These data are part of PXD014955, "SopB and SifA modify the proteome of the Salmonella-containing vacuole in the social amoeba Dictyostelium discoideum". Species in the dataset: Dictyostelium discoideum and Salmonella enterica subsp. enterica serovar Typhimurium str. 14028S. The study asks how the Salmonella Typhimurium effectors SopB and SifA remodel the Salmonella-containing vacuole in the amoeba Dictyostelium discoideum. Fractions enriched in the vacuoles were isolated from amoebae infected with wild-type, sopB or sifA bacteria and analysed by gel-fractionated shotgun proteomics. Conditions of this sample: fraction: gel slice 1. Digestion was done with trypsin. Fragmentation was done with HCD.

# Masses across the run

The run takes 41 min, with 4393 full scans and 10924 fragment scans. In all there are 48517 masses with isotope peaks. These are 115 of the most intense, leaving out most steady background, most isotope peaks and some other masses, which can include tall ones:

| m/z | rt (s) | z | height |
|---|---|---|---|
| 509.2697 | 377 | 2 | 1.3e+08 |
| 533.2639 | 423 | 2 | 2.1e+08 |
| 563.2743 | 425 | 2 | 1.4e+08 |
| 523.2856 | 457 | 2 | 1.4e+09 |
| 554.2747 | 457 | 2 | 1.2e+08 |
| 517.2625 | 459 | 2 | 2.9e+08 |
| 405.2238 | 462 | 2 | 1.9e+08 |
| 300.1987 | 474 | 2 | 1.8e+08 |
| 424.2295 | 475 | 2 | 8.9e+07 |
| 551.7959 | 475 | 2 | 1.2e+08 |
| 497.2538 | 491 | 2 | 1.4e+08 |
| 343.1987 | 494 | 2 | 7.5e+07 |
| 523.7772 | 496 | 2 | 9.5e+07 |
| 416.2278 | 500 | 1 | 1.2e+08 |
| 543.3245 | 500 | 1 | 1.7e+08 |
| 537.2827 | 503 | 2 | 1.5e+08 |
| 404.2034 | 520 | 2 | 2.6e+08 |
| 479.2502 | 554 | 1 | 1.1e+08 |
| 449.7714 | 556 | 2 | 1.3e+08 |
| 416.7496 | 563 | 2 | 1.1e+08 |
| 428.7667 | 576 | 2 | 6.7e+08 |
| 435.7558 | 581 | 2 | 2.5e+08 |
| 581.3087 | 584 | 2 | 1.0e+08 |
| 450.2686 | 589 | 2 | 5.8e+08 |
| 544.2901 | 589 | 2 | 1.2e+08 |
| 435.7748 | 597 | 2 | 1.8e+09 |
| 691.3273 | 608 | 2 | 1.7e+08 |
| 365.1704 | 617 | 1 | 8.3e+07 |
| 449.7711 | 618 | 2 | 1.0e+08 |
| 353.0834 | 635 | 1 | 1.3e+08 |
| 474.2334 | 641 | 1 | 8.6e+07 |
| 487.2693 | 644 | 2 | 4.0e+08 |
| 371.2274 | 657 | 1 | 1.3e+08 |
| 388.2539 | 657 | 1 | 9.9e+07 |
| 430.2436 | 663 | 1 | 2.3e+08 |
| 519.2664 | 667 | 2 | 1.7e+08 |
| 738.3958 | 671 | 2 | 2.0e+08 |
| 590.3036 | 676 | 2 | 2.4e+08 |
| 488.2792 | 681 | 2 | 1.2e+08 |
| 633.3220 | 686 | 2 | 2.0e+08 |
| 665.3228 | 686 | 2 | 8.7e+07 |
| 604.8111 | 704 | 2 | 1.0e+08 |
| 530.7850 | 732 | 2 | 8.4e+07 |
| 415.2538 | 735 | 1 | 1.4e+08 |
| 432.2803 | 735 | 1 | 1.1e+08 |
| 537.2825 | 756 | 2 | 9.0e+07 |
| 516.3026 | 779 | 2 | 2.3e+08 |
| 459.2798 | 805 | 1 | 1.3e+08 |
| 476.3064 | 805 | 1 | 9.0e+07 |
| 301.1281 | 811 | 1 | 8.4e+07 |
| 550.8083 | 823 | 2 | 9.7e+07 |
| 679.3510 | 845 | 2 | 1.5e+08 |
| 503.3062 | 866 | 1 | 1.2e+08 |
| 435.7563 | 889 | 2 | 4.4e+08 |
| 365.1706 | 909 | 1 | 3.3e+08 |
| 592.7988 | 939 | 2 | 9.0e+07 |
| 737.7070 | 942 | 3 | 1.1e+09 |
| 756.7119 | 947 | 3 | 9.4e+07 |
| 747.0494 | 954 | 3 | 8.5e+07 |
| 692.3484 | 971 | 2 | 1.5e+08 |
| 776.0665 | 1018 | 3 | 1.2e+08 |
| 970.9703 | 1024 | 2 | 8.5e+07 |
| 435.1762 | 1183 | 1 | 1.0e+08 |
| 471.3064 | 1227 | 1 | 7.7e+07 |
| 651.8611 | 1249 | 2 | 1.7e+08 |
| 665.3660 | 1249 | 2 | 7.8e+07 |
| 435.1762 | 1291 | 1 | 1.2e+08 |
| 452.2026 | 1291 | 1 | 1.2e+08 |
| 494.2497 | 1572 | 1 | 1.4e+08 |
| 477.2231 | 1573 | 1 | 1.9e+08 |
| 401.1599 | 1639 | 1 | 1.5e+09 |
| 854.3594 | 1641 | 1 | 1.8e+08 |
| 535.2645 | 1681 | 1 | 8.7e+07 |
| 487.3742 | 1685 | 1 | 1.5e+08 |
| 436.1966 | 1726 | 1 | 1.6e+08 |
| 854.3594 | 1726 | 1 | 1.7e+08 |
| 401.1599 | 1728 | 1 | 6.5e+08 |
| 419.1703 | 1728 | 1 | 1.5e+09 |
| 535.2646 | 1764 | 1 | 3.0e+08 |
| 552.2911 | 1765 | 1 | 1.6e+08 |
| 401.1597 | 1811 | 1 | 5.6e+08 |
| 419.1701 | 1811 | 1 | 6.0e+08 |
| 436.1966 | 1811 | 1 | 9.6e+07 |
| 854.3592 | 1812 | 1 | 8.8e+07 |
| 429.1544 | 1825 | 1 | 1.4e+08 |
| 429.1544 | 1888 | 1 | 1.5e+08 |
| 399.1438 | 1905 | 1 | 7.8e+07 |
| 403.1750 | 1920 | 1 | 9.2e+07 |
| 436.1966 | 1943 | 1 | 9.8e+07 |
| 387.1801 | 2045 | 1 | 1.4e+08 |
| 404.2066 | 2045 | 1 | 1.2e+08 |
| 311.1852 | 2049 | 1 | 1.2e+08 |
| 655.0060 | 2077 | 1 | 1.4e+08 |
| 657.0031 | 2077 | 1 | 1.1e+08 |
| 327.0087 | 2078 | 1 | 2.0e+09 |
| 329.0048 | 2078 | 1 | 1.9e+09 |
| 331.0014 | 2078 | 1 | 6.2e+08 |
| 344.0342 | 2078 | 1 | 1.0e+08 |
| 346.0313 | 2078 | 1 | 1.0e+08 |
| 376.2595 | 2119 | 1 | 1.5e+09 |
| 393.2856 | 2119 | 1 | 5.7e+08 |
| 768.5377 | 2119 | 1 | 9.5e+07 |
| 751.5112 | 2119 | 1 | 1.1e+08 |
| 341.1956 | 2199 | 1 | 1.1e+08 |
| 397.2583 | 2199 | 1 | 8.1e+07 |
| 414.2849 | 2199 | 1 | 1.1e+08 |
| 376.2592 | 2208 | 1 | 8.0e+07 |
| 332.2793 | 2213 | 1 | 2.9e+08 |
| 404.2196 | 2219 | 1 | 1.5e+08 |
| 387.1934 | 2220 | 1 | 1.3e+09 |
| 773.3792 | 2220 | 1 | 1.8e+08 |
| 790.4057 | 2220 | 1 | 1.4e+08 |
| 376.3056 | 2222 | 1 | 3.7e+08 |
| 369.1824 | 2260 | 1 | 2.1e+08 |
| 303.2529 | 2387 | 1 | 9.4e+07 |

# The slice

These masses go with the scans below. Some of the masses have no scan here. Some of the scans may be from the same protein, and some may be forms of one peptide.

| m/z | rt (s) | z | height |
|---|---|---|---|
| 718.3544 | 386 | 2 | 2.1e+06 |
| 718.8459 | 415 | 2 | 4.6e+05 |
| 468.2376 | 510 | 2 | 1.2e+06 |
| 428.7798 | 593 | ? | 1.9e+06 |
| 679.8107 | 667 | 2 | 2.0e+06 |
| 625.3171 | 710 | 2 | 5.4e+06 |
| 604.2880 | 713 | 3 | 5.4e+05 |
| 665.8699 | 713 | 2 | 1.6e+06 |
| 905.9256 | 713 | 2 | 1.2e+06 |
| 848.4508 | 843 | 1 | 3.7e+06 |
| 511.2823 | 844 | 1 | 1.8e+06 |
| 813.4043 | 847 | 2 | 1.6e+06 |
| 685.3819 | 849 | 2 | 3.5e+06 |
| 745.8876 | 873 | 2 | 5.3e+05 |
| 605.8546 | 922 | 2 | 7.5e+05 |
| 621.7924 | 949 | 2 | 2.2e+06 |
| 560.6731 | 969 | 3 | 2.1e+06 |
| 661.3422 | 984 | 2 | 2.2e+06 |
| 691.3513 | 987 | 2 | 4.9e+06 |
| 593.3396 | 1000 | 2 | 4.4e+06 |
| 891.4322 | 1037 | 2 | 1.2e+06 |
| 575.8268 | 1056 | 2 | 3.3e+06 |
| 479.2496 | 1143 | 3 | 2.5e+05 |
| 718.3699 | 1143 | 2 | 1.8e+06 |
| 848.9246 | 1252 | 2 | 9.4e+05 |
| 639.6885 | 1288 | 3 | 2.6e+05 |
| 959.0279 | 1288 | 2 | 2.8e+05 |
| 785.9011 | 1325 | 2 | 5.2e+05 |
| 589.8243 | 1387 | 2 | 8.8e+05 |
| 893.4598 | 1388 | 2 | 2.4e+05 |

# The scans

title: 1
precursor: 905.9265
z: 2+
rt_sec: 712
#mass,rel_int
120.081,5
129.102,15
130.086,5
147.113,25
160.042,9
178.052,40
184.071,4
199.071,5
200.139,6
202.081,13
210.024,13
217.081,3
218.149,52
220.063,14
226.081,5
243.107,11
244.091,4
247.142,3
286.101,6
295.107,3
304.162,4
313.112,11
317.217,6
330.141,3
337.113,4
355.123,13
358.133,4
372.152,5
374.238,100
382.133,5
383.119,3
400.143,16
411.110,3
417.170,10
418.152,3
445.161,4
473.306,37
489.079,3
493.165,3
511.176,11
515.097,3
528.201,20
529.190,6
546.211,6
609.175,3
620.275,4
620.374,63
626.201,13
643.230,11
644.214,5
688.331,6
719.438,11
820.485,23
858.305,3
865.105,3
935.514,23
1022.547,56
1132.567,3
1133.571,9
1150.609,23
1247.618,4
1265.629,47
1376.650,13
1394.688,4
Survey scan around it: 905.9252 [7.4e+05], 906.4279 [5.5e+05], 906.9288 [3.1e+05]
Peak labels: [(374.238, "y4"), (620.374, "y6"), (1022.547, "y10"), (218.149, "y2"), (1265.629, "y12"), (473.306, "y5"), (147.113, "y1"), (1150.609, "y11"), (820.485, "y8"), (935.514, "y9"), (528.201, "b5-H2O"), (400.143, "b4-H2O"), (129.102, "y1-H2O"), (202.081, "int(SN)"), (1376.650, "y13-NH3"), (643.230, "b6-H2O"), (719.438, "y7"), (243.107, "int(NQ)"), (417.170, "int(SSNQ)"), (1133.571, "y11-NH3"), (286.101, "b3-H2O"), (200.139, "y2-H2O"), (317.217, "y3"), (546.211, "b5"), (529.190, "b5-NH3"), (130.086, "y1-NH3"), (644.214, "b6-NH3"), (199.071, "b2-H2O"), (120.081, "immonium F"), (372.152, "int(QDQ)"), (184.071, "int(SN-H2O)"), (358.133, "int(NQD)"), (1247.618, "y12-H2O"), (244.091, "int(QD)"), (304.162, "int(FVG)"), (330.141, "int(SNQ)"), (217.081, "b2"), (418.152, "b4"), (247.142, "int(VF)")]
Proposed sequence: ESSNQDQSDTVFVGVAK
Confidence: firm

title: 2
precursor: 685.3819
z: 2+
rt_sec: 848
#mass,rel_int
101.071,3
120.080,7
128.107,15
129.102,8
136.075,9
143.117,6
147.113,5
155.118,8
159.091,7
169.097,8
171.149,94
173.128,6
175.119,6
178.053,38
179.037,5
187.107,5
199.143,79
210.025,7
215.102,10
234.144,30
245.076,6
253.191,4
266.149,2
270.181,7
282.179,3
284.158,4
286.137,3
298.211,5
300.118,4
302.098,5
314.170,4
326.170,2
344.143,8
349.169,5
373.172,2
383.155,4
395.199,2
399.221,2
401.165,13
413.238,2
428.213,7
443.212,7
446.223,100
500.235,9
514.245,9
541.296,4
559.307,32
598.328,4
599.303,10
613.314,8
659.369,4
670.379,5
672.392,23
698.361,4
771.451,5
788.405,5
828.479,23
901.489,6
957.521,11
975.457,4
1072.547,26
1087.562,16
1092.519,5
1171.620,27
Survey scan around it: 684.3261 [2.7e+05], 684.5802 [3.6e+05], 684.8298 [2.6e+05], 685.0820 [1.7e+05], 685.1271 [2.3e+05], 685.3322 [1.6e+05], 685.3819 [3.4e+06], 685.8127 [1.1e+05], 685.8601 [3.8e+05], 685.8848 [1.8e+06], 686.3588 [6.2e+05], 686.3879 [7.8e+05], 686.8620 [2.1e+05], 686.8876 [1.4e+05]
Peak labels: [(446.223, "y4"), (171.149, "a2"), (199.143, "b2"), (559.307, "y5"), (234.144, "y2"), (1171.620, "y11"), (1072.547, "y10"), (672.392, "y6"), (828.479, "y8"), (401.165, "int(VDEG)"), (957.521, "y9"), (215.102, "int(VD)"), (599.303, "b6"), (344.143, "int(VDE)"), (129.102, "y1-H2O"), (270.181, "int(GVI)"), (443.212, "int(VVDE)"), (428.213, "y4-H2O"), (245.076, "int(DE)"), (302.098, "int(DEG)"), (147.113, "y1"), (187.107, "int(VD-CO)"), (349.169, "y3"), (771.451, "y7"), (298.211, "b3"), (314.170, "int(VVD)"), (541.296, "y5-H2O"), (300.118, "int(PDS)"), (286.137, "int(EGV)"), (413.238, "b4"), (326.170, "int(LPD)"), (399.221, "int(EGVI)")]
Proposed sequence: VVVDEGVILPDSK
Confidence: firm

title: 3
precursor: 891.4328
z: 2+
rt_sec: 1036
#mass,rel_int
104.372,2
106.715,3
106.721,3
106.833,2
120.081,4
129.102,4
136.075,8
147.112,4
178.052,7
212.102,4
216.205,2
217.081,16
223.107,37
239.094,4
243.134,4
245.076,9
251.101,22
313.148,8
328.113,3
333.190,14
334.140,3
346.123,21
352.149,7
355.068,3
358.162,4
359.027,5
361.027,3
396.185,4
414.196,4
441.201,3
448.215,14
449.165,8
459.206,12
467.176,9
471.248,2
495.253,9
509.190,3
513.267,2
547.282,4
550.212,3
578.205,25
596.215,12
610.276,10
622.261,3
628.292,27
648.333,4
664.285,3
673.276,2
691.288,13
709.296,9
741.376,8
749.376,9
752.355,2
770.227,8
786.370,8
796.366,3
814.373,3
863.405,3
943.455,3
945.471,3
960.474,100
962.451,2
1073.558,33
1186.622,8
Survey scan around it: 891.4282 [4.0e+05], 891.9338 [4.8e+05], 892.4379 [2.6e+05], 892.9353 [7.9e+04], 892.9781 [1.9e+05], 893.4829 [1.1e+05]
Peak labels: [(960.474, "y8"), (223.107, "a2"), (1073.558, "y9"), (628.292, "int(PNTTVD)"), (578.205, "b5-H2O"), (251.101, "b2"), (346.123, "int(TDE)"), (217.081, "int(TD)"), (448.215, "y3"), (333.190, "y2"), (691.288, "b6-H2O"), (459.206, "int(TDEI)"), (596.215, "b5"), (749.376, "y6"), (467.176, "b4"), (245.076, "int(DE)"), (709.296, "b6"), (136.075, "immonium Y"), (313.148, "int(PNT)"), (449.165, "b4-H2O"), (352.149, "b3"), (129.102, "y1-H2O"), (547.282, "y4"), (212.102, "int(PN)"), (243.134, "int(EI)"), (414.196, "int(PNTT)"), (147.112, "y1"), (358.162, "int(DEI)"), (648.333, "y5"), (328.113, "int(TDE-H2O)"), (943.455, "y8-NH3"), (334.140, "b3-H2O"), (513.267, "int(PNTTV)")]
Proposed sequence: SYTDEIIPNTTVDWK
Confidence: firm

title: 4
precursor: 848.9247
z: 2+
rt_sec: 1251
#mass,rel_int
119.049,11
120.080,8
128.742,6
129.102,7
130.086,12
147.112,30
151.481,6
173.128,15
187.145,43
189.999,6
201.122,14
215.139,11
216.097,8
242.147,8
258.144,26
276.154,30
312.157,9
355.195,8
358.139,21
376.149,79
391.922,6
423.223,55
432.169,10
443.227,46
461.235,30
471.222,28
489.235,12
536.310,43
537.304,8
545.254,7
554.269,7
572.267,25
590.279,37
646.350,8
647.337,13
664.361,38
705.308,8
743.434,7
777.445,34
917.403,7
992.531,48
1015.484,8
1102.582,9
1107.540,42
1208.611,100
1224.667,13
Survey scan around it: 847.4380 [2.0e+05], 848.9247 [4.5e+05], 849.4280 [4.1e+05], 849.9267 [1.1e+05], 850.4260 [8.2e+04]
Peak labels: [(1208.611, "y10"), (376.149, "b3"), (423.223, "y3"), (992.531, "y8"), (536.310, "y4"), (187.145, "int(TI-CO)"), (664.361, "y5"), (590.279, "b5"), (777.445, "y6"), (147.112, "y1"), (461.235, "a4"), (276.154, "y2"), (471.222, "b4-H2O"), (258.144, "y2-H2O"), (572.267, "b5-H2O"), (358.139, "b3-H2O"), (647.337, "y5-NH3"), (489.235, "b4"), (130.086, "y1-NH3"), (215.139, "int(TI)"), (432.169, "int(TDSQ)"), (646.350, "y5-H2O"), (216.097, "int(SQ)"), (1015.484, "b9-H2O"), (242.147, "int(QI)"), (120.080, "immonium F"), (705.308, "b6"), (129.102, "y1-H2O")]
Proposed sequence: [Gln->pyro-Glu]-QYTITDSQIQLFEK
Confidence: firm

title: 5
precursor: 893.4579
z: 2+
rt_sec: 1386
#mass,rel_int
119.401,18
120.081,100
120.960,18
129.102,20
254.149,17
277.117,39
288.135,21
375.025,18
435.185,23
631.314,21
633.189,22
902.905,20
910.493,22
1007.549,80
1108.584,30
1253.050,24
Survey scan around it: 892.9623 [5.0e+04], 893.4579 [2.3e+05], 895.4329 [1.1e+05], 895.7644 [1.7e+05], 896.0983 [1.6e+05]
Peak labels: [(120.081, "immonium F"), (1007.549, "y9"), (277.117, "int(FE)"), (1108.584, "y10"), (435.185, "b4"), (910.493, "y8"), (288.135, "b3-H2O"), (129.102, "y1-H2O")]
Proposed sequence: GTFELETPFGVELFAK at M+1
Confidence: good

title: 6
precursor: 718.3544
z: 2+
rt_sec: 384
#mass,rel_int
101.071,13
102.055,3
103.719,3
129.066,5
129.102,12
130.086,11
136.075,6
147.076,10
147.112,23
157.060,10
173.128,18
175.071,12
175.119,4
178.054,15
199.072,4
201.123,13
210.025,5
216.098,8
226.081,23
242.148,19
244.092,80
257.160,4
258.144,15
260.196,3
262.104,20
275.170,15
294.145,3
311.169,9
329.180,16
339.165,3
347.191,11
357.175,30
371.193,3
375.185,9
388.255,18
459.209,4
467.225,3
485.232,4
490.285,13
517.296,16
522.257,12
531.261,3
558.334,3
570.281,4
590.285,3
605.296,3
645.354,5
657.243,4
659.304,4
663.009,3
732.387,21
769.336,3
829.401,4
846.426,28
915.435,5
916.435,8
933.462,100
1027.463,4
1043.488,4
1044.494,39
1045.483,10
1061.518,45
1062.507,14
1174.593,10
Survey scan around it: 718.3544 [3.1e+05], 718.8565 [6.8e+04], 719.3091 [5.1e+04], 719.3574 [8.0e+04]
Peak labels: [(933.462, "y8"), (244.092, "b3-H2O"), (1061.518, "y9"), (1044.494, "y9-NH3"), (357.175, "b4-H2O"), (846.426, "y7"), (147.112, "y1"), (732.387, "y6"), (262.104, "b3"), (242.148, "int(LQ)"), (388.255, "y3"), (173.128, "int(SL-CO)"), (517.296, "y4"), (329.180, "int(SLQ)"), (275.170, "y2"), (258.144, "y2-NH3"), (201.123, "int(SL)"), (101.071, "immonium Q"), (175.071, "b2"), (522.257, "y9-H2O(2+)"), (129.102, "y1-H2O"), (347.191, "a4"), (130.086, "y1-NH3"), (1174.593, "y10"), (157.060, "b2-H2O"), (147.076, "a2"), (311.169, "int(SLQ-H2O)"), (375.185, "b4"), (916.435, "y8-NH3"), (216.098, "int(QS)"), (645.354, "y5"), (829.401, "y7-NH3"), (257.160, "y2-H2O"), (485.232, "b5-H2O"), (531.261, "y9(2+)"), (102.055, "immonium E"), (371.193, "int(QEL)")]
Proposed sequence: SSSLQSNSQELQK
Confidence: firm

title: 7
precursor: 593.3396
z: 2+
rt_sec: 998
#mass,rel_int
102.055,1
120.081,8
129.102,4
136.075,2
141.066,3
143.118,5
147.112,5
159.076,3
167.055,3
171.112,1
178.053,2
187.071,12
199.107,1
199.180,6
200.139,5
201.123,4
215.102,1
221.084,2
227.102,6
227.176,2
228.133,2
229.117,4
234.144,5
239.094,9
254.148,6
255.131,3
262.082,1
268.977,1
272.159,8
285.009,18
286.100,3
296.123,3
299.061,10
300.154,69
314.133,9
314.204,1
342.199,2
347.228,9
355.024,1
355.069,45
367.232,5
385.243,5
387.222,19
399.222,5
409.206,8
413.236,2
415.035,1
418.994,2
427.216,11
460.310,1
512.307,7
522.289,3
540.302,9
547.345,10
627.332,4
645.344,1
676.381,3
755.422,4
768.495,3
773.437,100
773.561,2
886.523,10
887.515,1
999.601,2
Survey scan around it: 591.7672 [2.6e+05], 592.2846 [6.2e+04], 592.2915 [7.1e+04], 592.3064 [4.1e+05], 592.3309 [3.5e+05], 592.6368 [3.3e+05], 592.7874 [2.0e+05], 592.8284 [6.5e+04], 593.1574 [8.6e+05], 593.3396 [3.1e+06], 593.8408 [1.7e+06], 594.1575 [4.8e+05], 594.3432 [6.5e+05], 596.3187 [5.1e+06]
Peak labels: [(773.437, "y7"), (300.154, "b3"), (387.222, "y7(2+)"), (187.071, "b2"), (427.216, "int(LPES)"), (886.523, "y8"), (547.345, "y5"), (347.228, "y3"), (314.133, "int(PES)"), (540.302, "int(PESIL)"), (272.159, "a3"), (199.180, "int(LL-CO)"), (227.102, "int(PE)"), (147.112, "y1"), (385.243, "a4"), (234.144, "y2"), (201.123, "int(SI)"), (129.102, "y1-H2O"), (755.422, "y7-H2O"), (627.332, "int(PESILS)"), (229.117, "int(DL)"), (159.076, "a2"), (296.123, "int(PES-H2O)"), (676.381, "y6"), (342.199, "int(DLL)"), (227.176, "int(LL)"), (413.236, "b4"), (999.601, "y9"), (314.204, "int(SIL)"), (199.107, "int(PE-CO)"), (102.055, "immonium E"), (460.310, "y4")]
Proposed sequence: ADLLPESILSK
Confidence: firm

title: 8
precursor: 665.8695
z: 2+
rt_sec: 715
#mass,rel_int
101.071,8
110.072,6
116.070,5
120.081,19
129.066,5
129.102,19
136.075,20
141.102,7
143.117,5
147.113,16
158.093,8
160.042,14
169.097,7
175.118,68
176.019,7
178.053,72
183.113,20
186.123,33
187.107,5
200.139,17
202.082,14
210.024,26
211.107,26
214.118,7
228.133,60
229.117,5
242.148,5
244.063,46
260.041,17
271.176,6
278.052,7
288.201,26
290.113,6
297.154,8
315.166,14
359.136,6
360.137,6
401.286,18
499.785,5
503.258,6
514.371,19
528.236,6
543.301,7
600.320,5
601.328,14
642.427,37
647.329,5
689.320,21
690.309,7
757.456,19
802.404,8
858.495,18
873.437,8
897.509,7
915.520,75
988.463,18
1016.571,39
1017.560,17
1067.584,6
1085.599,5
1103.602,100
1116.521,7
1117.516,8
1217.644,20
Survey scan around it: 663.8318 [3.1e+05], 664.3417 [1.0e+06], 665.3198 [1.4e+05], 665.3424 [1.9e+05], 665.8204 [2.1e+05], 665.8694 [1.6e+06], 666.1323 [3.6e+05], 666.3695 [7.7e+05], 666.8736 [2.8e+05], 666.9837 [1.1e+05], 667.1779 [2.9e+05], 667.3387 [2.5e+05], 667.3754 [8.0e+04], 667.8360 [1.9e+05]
Peak labels: [(1103.602, "y10"), (915.520, "y8"), (175.118, "y1"), (228.133, "b2"), (1016.571, "y9"), (642.427, "y5"), (288.201, "y2"), (211.107, "b2-NH3"), (1217.644, "y11"), (757.456, "y6"), (514.371, "y4"), (401.286, "y3"), (858.495, "y7"), (200.139, "a2"), (202.082, "int(NS)"), (315.166, "b3"), (297.154, "b3-H2O"), (101.071, "immonium Q"), (158.093, "y1-NH3"), (543.301, "y10-H2O(2+)"), (897.509, "y8-H2O"), (271.176, "y2-NH3"), (1085.599, "y10-H2O"), (600.320, "y11-H2O(2+)"), (242.148, "int(QL)"), (499.785, "y9-H2O(2+)")]
Proposed sequence: INSTGTDQLIIR
Confidence: firm

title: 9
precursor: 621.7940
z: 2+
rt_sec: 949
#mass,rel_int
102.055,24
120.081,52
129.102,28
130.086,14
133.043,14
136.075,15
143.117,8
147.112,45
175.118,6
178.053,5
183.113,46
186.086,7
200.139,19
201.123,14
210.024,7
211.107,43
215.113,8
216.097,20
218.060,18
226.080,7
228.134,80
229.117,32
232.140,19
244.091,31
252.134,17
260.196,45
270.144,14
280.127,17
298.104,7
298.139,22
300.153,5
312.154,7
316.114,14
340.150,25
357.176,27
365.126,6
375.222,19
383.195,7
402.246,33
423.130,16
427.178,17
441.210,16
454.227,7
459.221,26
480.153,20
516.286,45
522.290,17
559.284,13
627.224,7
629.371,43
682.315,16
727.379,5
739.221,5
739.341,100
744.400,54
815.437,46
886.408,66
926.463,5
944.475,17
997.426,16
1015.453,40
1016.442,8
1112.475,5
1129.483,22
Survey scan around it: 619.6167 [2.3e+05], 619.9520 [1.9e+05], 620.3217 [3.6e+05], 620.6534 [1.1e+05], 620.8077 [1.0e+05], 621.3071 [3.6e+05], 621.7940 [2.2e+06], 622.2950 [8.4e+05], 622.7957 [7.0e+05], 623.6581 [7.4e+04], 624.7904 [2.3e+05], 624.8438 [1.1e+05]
Peak labels: [(739.341, "y6"), (228.134, "b2"), (886.408, "y7"), (120.081, "immonium F"), (260.196, "y2"), (147.112, "y1"), (211.107, "b2-NH3"), (1015.453, "y8"), (229.117, "int(DL)"), (244.091, "int(NE)"), (129.102, "y1-H2O"), (357.176, "b3"), (340.150, "b3-NH3"), (102.055, "immonium E"), (1129.483, "y9"), (216.097, "int(NE-CO)"), (480.153, "int(GC[Carbamidomethyl]FD)"), (200.139, "a2"), (375.222, "y3"), (218.060, "int(GC[Carbamidomethyl])"), (522.290, "y4"), (682.315, "y5"), (423.130, "int(C[Carbamidomethyl]FD)"), (201.123, "int(DL-CO)"), (133.043, "immonium C(cam)"), (130.086, "y1-NH3"), (226.080, "int(NE-H2O)"), (365.126, "int(FGC[Carbamidomethyl])"), (1112.475, "y9-NH3")]
Proposed sequence: LNEFGC[Carbamidomethyl]FDLK
Confidence: firm

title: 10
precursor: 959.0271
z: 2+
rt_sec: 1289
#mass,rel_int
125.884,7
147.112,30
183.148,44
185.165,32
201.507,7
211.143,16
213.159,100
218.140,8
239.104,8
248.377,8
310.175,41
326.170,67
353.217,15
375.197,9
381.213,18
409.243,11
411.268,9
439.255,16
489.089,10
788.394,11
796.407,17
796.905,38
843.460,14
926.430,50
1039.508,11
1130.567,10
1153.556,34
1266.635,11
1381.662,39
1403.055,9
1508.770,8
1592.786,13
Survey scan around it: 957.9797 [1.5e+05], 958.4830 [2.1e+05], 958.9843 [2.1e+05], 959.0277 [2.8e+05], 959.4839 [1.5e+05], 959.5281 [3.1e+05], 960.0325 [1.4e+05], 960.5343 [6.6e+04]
Peak labels: [(213.159, "b2"), (326.170, "int(PLD)"), (926.430, "y8"), (183.148, "int(LP-CO)"), (310.175, "y2"), (1381.662, "y12"), (1153.556, "y10"), (185.165, "a2"), (147.112, "y1"), (796.407, "y14(2+)"), (439.255, "int(LPLD)"), (211.143, "int(LP)"), (409.243, "y3"), (1266.635, "y11"), (1039.508, "y9")]
Proposed sequence: LVLPLDINLGNC[Carbamidomethyl]SVVYK
Confidence: firm

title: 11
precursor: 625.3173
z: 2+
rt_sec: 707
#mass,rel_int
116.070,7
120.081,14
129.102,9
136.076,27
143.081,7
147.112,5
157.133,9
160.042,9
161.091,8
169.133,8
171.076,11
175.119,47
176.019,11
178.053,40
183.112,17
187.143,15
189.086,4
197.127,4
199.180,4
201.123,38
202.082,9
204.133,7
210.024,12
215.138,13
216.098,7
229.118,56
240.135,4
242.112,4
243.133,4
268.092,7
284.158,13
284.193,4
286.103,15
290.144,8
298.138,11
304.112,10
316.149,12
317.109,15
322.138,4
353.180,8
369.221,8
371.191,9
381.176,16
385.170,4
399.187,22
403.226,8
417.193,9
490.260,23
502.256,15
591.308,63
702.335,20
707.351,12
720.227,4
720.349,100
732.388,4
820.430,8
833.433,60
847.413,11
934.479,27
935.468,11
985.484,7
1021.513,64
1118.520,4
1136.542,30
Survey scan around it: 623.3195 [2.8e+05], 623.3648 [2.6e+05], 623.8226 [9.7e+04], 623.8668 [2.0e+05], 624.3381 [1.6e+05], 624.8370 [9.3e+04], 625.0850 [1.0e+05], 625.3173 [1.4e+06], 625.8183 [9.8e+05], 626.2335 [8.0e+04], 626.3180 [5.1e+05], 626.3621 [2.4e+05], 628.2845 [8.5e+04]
Peak labels: [(720.349, "y6"), (1021.513, "y9"), (591.308, "y5"), (833.433, "y7"), (229.118, "b2"), (175.119, "y1"), (201.123, "a2"), (1136.542, "y10"), (934.479, "y8"), (490.260, "y4"), (399.187, "b4-H2O"), (702.335, "y6-H2O"), (502.256, "y9-H2O(2+)"), (187.143, "int(TL-CO)"), (286.103, "int(DST-H2O)"), (215.138, "int(TL)"), (316.149, "b3"), (298.138, "b3-H2O"), (171.076, "int(ST-H2O)"), (304.112, "int(DST)"), (417.193, "b4"), (403.226, "y3"), (161.091, "int(ST-CO)"), (290.144, "y2"), (189.086, "int(ST)"), (1118.520, "y10-H2O"), (197.127, "int(TL-H2O)"), (243.133, "int(LE)")]
Proposed sequence: LDSTLETSLDR
Confidence: firm

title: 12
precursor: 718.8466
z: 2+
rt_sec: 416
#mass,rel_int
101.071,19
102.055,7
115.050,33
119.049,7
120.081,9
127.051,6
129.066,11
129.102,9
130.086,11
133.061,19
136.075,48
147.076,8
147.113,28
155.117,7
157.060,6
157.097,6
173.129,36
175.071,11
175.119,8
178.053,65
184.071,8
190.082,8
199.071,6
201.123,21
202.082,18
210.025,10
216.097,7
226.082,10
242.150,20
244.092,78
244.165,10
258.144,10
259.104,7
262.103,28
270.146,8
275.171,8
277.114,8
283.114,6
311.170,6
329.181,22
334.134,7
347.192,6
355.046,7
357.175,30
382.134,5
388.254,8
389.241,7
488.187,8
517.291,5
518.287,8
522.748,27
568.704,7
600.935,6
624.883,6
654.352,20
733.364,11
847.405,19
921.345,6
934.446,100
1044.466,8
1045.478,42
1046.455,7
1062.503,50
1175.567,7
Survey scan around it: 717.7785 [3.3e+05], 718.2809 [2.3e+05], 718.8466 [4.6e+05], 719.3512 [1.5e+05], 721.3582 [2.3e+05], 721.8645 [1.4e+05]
Compared with scan 6, the neutral mass is about 0.98 Da heavier. Recurring here: that scan's b2, b3, y1, y2 and y3. Moved by the same mass: scan 6's y6 to 733.364, y7 to 847.405, y8 to 934.446, y9 to 1062.503.
Peak labels: [(934.446, "y8"), (244.092, "b3-H2O"), (1062.503, "y9"), (1045.478, "y9-NH3"), (173.129, "int(SL-CO)"), (357.175, "b4-H2O"), (147.113, "y1"), (262.103, "b3"), (522.748, "y9-H2O(2+)"), (329.181, "int(SLQ)"), (201.123, "int(SL)"), (242.150, "int(LQ)"), (847.405, "y7"), (101.071, "immonium Q"), (202.082, "int(SN)"), (733.364, "y6"), (130.086, "y1-NH3"), (175.071, "b2"), (258.144, "y2-NH3"), (129.102, "y1-H2O"), (275.171, "y2"), (184.071, "int(SN-H2O)"), (147.076, "a2"), (388.254, "y3"), (102.055, "immonium E"), (216.097, "int(QS)"), (311.170, "int(SLQ-H2O)"), (157.060, "b2-H2O")]
Proposed sequence: SSSLQSNSQ[Deamidated]ELQK
Confidence: fair
Alternatives: SSSLQSN[Deamidated]SQELQK (speculative)

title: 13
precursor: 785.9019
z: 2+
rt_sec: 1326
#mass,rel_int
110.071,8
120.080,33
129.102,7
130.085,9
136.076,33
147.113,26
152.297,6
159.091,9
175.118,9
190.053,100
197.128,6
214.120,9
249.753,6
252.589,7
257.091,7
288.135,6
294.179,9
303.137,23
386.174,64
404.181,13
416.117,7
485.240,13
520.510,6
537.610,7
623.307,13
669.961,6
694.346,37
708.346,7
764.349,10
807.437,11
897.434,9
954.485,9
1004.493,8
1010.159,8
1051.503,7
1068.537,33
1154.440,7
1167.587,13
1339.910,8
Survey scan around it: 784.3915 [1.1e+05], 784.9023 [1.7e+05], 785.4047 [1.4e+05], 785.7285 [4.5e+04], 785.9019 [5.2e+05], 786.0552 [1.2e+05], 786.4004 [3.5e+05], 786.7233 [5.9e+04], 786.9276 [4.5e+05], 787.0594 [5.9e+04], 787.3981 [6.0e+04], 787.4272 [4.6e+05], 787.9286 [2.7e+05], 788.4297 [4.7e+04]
Peak labels: [(190.053, "b1"), (386.174, "b3-H2O"), (694.346, "y6"), (120.080, "immonium F"), (1068.537, "y9"), (147.113, "y1"), (303.137, "b2"), (623.307, "y5"), (485.240, "b4-H2O"), (1167.587, "y10"), (404.181, "b3"), (807.437, "y7"), (764.349, "b6"), (954.485, "y8"), (130.085, "y1-NH3"), (294.179, "y2"), (129.102, "y1-H2O"), (1051.503, "y9-NH3")]
Proposed sequence: [Acetyl]-M[Oxidation]LTVNFLATNNFK
Confidence: firm

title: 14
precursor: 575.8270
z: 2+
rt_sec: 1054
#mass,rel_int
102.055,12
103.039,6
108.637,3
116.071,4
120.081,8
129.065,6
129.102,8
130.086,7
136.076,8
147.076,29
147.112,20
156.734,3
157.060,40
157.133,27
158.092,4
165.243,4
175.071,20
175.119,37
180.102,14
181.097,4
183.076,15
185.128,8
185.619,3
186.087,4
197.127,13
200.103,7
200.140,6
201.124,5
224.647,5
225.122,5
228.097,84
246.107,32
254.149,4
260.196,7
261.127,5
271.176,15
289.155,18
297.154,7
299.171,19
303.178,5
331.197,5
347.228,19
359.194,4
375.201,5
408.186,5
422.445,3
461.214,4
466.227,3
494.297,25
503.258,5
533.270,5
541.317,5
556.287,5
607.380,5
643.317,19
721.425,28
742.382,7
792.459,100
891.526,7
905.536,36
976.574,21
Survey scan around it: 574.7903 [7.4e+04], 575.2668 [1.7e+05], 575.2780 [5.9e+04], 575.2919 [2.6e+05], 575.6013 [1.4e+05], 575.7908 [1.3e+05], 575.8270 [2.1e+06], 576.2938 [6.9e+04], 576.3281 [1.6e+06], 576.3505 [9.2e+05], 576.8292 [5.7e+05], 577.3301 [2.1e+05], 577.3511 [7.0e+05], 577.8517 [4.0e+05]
Peak labels: [(792.459, "y7"), (228.097, "b3-H2O"), (157.060, "b2-H2O"), (905.536, "y8"), (246.107, "b3"), (147.076, "a2"), (721.425, "y6"), (157.133, "int(AI-CO)"), (494.297, "y4"), (976.574, "y9"), (175.071, "b2"), (147.112, "y1"), (299.171, "int(IAN)"), (347.228, "y3"), (120.081, "immonium F"), (185.128, "int(AI)"), (129.102, "y1-H2O"), (260.196, "y2"), (130.086, "y1-NH3"), (331.197, "a4"), (607.380, "y5"), (375.201, "int(NLF)"), (201.124, "int(SI)"), (186.087, "int(AN)"), (158.092, "int(AN-CO)"), (359.194, "b4")]
Proposed sequence: SSAIANLFSIK
Confidence: firm

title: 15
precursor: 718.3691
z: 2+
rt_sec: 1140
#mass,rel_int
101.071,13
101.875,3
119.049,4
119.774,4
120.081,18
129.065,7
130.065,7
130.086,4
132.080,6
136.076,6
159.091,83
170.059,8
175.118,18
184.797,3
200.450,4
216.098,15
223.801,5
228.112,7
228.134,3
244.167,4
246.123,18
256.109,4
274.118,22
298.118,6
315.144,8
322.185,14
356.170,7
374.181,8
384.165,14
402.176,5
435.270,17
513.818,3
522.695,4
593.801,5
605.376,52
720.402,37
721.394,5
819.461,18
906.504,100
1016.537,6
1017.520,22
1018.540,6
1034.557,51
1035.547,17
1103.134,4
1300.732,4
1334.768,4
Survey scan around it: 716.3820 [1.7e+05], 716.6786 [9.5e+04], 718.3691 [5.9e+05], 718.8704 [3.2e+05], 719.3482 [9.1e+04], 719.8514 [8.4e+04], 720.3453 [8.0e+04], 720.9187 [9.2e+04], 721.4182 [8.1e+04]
Peak labels: [(906.504, "y8"), (159.091, "immonium W"), (605.376, "y5"), (1034.557, "y9"), (720.402, "y6"), (274.118, "int(SW)"), (819.461, "y7"), (120.081, "immonium F"), (175.118, "y1"), (246.123, "int(SW-CO)"), (435.270, "y3"), (216.098, "b3"), (322.185, "y2"), (384.165, "b4-H2O"), (101.071, "a2"), (374.181, "a4"), (315.144, "int(WQ)"), (129.065, "b2"), (402.176, "b4"), (256.109, "int(SW-H2O)")]
Proposed sequence: GASWQSVDGILFR
Confidence: firm

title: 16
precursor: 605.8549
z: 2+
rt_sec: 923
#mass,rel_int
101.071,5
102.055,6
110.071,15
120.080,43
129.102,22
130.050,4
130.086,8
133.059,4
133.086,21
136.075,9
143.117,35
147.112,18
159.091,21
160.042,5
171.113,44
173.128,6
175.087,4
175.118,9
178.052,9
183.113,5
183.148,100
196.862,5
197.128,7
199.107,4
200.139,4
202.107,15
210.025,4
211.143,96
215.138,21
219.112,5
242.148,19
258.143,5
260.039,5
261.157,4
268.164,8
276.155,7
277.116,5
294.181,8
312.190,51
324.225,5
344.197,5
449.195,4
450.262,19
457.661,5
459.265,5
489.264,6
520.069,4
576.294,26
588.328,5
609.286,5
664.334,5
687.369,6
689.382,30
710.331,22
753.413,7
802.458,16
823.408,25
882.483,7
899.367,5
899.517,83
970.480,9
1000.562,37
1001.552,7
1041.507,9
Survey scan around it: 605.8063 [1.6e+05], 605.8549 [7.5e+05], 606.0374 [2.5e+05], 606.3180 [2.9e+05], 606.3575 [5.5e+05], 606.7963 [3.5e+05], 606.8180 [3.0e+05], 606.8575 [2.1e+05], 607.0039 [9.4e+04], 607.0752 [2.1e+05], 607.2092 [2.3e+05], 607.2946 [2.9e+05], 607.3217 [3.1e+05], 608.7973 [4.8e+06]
Peak labels: [(183.148, "a2"), (211.143, "b2"), (899.517, "y8"), (312.190, "b3"), (171.113, "int(TP-CO)"), (1000.562, "y9"), (689.382, "y6"), (576.294, "y5"), (129.102, "y1-H2O"), (215.138, "int(LT)"), (450.262, "y8(2+)"), (147.112, "y1"), (802.458, "y7"), (130.086, "y1-NH3"), (294.181, "b3-H2O"), (197.128, "int(LT-H2O)"), (882.483, "y8-NH3"), (489.264, "y4"), (324.225, "int(PIL)"), (199.107, "int(TP)")]
Proposed sequence: PLTPILSNLDK
Confidence: firm

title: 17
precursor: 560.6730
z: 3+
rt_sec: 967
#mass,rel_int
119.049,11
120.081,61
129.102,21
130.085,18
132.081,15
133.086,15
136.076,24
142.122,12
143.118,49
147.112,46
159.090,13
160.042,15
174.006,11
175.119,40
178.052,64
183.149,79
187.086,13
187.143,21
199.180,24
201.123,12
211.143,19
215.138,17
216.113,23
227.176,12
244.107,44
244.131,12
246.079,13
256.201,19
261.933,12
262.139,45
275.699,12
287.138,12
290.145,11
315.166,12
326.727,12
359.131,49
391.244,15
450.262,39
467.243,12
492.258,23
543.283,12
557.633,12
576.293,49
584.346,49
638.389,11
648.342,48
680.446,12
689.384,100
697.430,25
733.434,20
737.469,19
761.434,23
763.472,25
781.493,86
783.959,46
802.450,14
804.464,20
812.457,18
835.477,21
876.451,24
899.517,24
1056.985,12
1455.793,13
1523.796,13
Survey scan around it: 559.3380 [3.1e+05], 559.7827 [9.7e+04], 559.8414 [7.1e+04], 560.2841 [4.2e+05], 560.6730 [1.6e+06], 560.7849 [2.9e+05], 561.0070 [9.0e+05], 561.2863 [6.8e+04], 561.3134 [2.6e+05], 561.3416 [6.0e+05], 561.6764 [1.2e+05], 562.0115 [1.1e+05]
Compared with scan 16, the neutral mass is about 469.30 Da heavier. Shared peaks include that scan's y1, y5, y6, y8 and y8(2+). Moved by the same mass: that scan's b2 to 680.446 (b6 here), b3 to 781.493 (b7 here).
Peak labels: [(689.384, "y6"), (781.493, "b7"), (576.293, "y5"), (147.112, "y1"), (783.959, "y14(2+)"), (262.139, "y2"), (450.262, "y8(2+)"), (763.472, "b7-H2O"), (899.517, "y8"), (129.102, "y1-H2O"), (187.143, "a2"), (733.434, "y13(2+)"), (130.085, "y1-NH3"), (215.138, "b2"), (391.244, "b7(2+)"), (244.131, "y2-H2O"), (315.166, "int(LSN)"), (680.446, "b6"), (638.389, "int(PILSNL)")]
Proposed sequence: ITVRPLTPILSNLDK
Confidence: firm

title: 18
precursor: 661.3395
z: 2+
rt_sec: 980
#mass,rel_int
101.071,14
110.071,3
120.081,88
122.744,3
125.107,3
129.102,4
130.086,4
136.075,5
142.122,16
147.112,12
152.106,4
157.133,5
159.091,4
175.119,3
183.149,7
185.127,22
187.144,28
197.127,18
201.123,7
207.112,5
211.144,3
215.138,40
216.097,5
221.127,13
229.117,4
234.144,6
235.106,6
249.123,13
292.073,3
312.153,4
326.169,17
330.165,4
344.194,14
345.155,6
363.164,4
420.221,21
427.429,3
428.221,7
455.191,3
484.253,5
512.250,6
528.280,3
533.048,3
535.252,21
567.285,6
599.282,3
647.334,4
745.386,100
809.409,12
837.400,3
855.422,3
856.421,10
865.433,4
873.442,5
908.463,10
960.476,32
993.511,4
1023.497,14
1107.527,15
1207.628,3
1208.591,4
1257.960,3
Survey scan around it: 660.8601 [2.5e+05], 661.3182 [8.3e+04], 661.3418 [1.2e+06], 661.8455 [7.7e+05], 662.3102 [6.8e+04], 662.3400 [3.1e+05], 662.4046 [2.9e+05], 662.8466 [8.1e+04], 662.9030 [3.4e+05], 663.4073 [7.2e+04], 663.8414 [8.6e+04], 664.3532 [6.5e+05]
Peak labels: [(745.386, "y6"), (120.081, "immonium F"), (215.138, "b2"), (960.476, "y8"), (187.144, "a2"), (535.252, "y4"), (420.221, "y3"), (197.127, "b2-H2O"), (326.169, "int(PID)"), (101.071, "immonium Q"), (344.194, "b3-H2O"), (249.123, "int(TF)"), (221.127, "int(TF-CO)"), (147.112, "y1"), (856.421, "y7-NH3"), (183.149, "int(PI-CO)"), (201.123, "int(ID-CO)"), (428.221, "y7-H2O(2+)"), (345.155, "int(FSQ-H2O)"), (234.144, "y2"), (235.106, "int(FS)"), (512.250, "int(PIDW)"), (207.112, "int(FS-CO)"), (216.097, "int(SQ)"), (873.442, "y7"), (1208.591, "y10"), (129.102, "y1-H2O"), (229.117, "int(ID)"), (130.086, "y1-NH3"), (363.164, "int(FSQ)"), (159.091, "immonium W"), (599.282, "int(PIDWS)"), (211.144, "int(PI)")]
Proposed sequence: LTFSQPIDWSK
Confidence: good

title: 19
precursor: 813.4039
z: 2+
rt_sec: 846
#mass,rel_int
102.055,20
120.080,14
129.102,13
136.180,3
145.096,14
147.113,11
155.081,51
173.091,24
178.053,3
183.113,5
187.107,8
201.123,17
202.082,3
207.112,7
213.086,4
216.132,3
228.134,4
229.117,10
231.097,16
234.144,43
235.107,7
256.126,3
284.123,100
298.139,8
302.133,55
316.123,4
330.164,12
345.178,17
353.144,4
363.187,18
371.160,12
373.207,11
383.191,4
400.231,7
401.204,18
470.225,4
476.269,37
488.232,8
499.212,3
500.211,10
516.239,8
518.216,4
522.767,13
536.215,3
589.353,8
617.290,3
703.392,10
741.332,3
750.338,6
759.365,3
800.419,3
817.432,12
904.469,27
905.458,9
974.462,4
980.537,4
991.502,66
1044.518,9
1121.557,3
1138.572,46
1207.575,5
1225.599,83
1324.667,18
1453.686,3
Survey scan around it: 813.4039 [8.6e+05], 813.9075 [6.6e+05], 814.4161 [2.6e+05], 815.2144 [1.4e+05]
Peak labels: [(284.123, "b3-H2O"), (1225.599, "y11"), (991.502, "y9"), (302.133, "b3"), (155.081, "b2-H2O"), (1138.572, "y10"), (234.144, "y2"), (476.269, "y4"), (904.469, "y8"), (173.091, "b2"), (102.055, "immonium E"), (1324.667, "y12"), (401.204, "b4"), (363.187, "y3"), (345.178, "y3-H2O"), (201.123, "int(EV-CO)"), (231.097, "int(TE)"), (145.096, "a2"), (120.080, "immonium F"), (129.102, "y1-H2O"), (817.432, "y7"), (330.164, "int(TEV)"), (147.113, "y1"), (373.207, "a4"), (229.117, "int(EV)"), (703.392, "y6"), (488.232, "b5"), (187.107, "int(VS)"), (589.353, "y5"), (207.112, "int(SF-CO)"), (235.107, "int(SF)"), (470.225, "b5-H2O"), (383.191, "b4-H2O"), (213.086, "int(TE-H2O)"), (316.123, "int(SNN)"), (228.134, "int(NI)"), (216.132, "y2-H2O"), (617.290, "b6-H2O"), (800.419, "y7-NH3"), (202.082, "int(SN)")]
Proposed sequence: ATEVSFSSNNILESK
Confidence: firm

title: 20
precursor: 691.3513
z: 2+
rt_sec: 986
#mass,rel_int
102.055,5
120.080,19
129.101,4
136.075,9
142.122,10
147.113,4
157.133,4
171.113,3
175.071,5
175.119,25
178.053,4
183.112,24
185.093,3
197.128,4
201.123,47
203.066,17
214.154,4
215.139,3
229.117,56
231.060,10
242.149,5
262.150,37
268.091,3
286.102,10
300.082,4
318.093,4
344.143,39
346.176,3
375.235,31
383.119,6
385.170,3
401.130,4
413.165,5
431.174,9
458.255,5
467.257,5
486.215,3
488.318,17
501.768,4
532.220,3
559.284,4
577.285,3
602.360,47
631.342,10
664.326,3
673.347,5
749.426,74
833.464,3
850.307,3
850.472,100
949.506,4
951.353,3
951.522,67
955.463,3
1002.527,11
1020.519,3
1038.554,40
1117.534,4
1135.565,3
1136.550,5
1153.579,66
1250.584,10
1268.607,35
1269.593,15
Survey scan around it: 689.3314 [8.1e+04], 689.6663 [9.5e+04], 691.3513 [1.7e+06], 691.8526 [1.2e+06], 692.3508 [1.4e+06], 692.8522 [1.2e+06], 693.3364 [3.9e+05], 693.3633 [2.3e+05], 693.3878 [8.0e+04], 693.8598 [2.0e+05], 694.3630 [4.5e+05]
Peak labels: [(850.472, "y7"), (749.426, "y6"), (951.522, "y8"), (1153.579, "y10"), (229.117, "b2"), (201.123, "a2"), (602.360, "y5"), (1038.554, "y9"), (344.143, "b3"), (262.150, "y2"), (1268.607, "y11"), (375.235, "y3"), (175.119, "y1"), (120.080, "immonium F"), (203.066, "int(DS)"), (488.318, "y4"), (1250.584, "y11-H2O"), (231.060, "int(DD)"), (431.174, "b4"), (413.165, "b4-H2O"), (467.257, "y8-H2O(2+)"), (175.071, "int(DS-CO)"), (1136.550, "y10-NH3"), (300.082, "int(DDS-H2O)"), (318.093, "int(DDS)"), (1135.565, "y10-H2O"), (532.220, "b5")]
Proposed sequence: LDDSTTFNLLSR
Confidence: firm

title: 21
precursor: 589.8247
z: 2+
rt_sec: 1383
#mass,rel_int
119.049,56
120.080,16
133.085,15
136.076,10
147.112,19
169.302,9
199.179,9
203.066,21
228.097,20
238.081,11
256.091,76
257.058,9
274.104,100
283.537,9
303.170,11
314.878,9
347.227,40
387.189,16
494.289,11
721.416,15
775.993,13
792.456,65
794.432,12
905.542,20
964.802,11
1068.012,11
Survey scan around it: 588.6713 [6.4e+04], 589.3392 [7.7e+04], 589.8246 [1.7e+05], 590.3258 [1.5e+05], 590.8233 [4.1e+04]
Relative to scan 14, this peptide measures about 28.00 Da heavier. Recurring here: that scan's y1, y3, y4, y6, y7 and y8. Moved by the same mass: scan 14's b2 to 203.066, b3 to 274.104, b4 to 387.189.
Peak labels: [(274.104, "b3"), (256.091, "b3-H2O"), (792.456, "y7"), (347.227, "y3"), (203.066, "b2"), (905.542, "y8"), (147.112, "y1"), (387.189, "b4"), (120.080, "immonium F"), (721.416, "y6"), (494.289, "y4")]
Proposed sequence: [Formyl]-SSAIANLFSIK
Confidence: fair
Alternatives: SS[Formyl]AIANLFSIK (speculative); S[Formyl]SAIANLFSIK (speculative)

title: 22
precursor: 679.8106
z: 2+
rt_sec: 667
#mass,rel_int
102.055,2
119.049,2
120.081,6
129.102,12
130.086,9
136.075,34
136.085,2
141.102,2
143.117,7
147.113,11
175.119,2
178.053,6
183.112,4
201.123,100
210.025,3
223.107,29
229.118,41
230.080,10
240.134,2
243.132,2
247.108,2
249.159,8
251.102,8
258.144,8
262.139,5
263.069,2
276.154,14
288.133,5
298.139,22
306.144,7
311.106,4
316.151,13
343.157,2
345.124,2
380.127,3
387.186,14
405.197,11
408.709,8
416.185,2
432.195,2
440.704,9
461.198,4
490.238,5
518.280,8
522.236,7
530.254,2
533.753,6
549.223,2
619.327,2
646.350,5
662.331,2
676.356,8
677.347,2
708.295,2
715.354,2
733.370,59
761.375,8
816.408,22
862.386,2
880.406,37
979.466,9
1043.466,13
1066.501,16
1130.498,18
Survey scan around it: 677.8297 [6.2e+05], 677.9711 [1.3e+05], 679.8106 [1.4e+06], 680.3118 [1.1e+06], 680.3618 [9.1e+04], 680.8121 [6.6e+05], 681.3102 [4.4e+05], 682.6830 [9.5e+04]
Peak labels: [(201.123, "a2"), (733.370, "y7"), (229.118, "b2"), (880.406, "y8"), (136.075, "immonium Y"), (223.107, "int(SY-CO)"), (816.408, "y8-CH4SO"), (298.139, "b3-H2O"), (1130.498, "y10"), (1066.501, "y10-CH4SO"), (276.154, "y2"), (387.186, "y3-H2O"), (1043.466, "y9"), (316.151, "b3"), (129.102, "y1-H2O"), (405.197, "y3"), (147.113, "y1"), (979.466, "y9-CH4SO"), (440.704, "y8(2+)"), (130.086, "y1-NH3"), (258.144, "y2-H2O"), (518.280, "y4"), (251.102, "int(SY)"), (676.356, "y6"), (408.709, "y8-CH4SO(2+)"), (522.236, "y9(2+)"), (490.238, "y9-CH4SO(2+)"), (311.106, "int(YM[Oxidation])"), (461.198, "b4-H2O"), (619.327, "y5"), (102.055, "immonium E"), (243.132, "int(IE)"), (715.354, "y7-H2O"), (862.386, "y8-H2O"), (432.195, "y8-NH3(2+)")]
Proposed sequence: DLSYM[Oxidation]GGTIEEK
Confidence: firm

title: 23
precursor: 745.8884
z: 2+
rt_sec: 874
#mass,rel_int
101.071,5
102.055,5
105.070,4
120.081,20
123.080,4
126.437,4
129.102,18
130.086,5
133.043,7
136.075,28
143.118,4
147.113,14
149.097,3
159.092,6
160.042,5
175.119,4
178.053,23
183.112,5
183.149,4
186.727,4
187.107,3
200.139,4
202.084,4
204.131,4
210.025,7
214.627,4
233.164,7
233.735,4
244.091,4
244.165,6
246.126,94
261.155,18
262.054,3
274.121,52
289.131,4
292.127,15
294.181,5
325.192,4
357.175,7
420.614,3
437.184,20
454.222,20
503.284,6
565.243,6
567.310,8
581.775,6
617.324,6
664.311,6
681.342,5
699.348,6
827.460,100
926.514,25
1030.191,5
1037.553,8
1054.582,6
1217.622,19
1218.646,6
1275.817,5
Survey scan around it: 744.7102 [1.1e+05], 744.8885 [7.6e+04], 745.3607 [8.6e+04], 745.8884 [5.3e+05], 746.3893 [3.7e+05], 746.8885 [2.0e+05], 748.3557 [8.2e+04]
Peak labels: [(827.460, "y7"), (246.126, "a2"), (274.121, "b2"), (136.075, "immonium Y"), (437.184, "b3"), (129.102, "y1-H2O"), (261.155, "y2"), (292.127, "int(YQ)"), (147.113, "y1"), (567.310, "int(PINEI)"), (1037.553, "y9-NH3"), (357.175, "int(INE)"), (133.043, "a1"), (664.311, "b5"), (617.324, "y5"), (1054.582, "y9"), (503.284, "y4"), (565.243, "b4"), (102.055, "immonium E"), (101.071, "immonium Q"), (130.086, "y1-NH3"), (244.091, "int(NE)")]
Proposed sequence: C[Carbamidomethyl]LYQVPINEINK
Confidence: firm

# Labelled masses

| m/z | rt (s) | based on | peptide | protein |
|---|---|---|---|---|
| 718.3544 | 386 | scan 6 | SSSLQSNSQELQK | Ubiquitin domain-containing protein (Q55DZ2) |
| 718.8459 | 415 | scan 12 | SSSLQSNSQ[Deamidated]ELQK (site uncertain) | Ubiquitin domain-containing protein (Q55DZ2) |
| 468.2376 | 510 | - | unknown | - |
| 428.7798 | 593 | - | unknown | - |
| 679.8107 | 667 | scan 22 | DLSYM[Oxidation]GGTIEEK | Ubiquitin domain-containing protein (Q55DZ2) |
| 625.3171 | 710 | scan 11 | LDSTLETSLDR | Ubiquitin domain-containing protein (Q55DZ2) |
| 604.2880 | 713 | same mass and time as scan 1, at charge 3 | ESSNQDQSDTVFVGVAK | Ubiquitin domain-containing protein (Q55DZ2) |
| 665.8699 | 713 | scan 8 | INSTGTDQLIIR | Ubiquitin domain-containing protein (Q55DZ2) |
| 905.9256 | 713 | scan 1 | ESSNQDQSDTVFVGVAK | Ubiquitin domain-containing protein (Q55DZ2) |
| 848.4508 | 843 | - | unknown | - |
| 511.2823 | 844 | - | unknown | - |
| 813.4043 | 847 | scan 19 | ATEVSFSSNNILESK | Ubiquitin domain-containing protein (Q55DZ2) |
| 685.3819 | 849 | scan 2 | VVVDEGVILPDSK | Ubiquitin domain-containing protein (Q55DZ2) |
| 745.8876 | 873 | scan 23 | C[Carbamidomethyl]LYQVPINEINK | Ubiquitin domain-containing protein (Q55DZ2) |
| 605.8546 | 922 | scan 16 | PLTPILSNLDK | Ubiquitin domain-containing protein (Q55DZ2) |
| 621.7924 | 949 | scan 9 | LNEFGC[Carbamidomethyl]FDLK | Ubiquitin domain-containing protein (Q55DZ2) |
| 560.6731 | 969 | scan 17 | ITVRPLTPILSNLDK | Ubiquitin domain-containing protein (Q55DZ2) |
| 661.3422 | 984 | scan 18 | LTFSQPIDWSK | Ubiquitin domain-containing protein (Q55DZ2) |
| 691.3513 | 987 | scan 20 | LDDSTTFNLLSR | Ubiquitin domain-containing protein (Q55DZ2) |
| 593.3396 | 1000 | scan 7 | ADLLPESILSK | Ubiquitin domain-containing protein (Q55DZ2) |
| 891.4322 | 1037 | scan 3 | SYTDEIIPNTTVDWK | Ubiquitin domain-containing protein (Q55DZ2) |
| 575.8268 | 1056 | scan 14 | SSAIANLFSIK | Ubiquitin domain-containing protein (Q55DZ2) |
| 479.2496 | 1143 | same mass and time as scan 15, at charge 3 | GASWQSVDGILFR | Ubiquitin domain-containing protein (Q55DZ2) |
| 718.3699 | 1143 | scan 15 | GASWQSVDGILFR | Ubiquitin domain-containing protein (Q55DZ2) |
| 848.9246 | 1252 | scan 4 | [Gln->pyro-Glu]-QYTITDSQIQLFEK | Ubiquitin domain-containing protein (Q55DZ2) |
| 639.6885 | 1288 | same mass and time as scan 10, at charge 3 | LVLPLDINLGNC[Carbamidomethyl]SVVYK | Ubiquitin domain-containing protein (Q55DZ2) |
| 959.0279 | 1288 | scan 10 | LVLPLDINLGNC[Carbamidomethyl]SVVYK | Ubiquitin domain-containing protein (Q55DZ2) |
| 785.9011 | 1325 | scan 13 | [Acetyl]-M[Oxidation]LTVNFLATNNFK | Ubiquitin domain-containing protein (Q55DZ2) |
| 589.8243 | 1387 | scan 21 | [Formyl]-SSAIANLFSIK (site uncertain) | Ubiquitin domain-containing protein (Q55DZ2) |
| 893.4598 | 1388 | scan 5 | GTFELETPFGVELFAK at M+1 | Ubiquitin domain-containing protein (Q55DZ2) |

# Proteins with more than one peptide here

- Scans 1, 2, 3, 4, 5, 6, 7, 8, 9, 10, 11, 12, 13, 14, 15, 16, 17, 18, 19, 20, 21, 22 and 23: 21 peptides of Ubiquitin domain-containing protein (DDB_G0269462, Q55DZ2). These scans cover residues 1-13, 158-174, 176-187, 201-225, 262-272, 375-387, 467-488, 583-608, 705-716, 854-867, 886-897, 927-939, 975-1001 and 1035-1080 of its 2337 residues.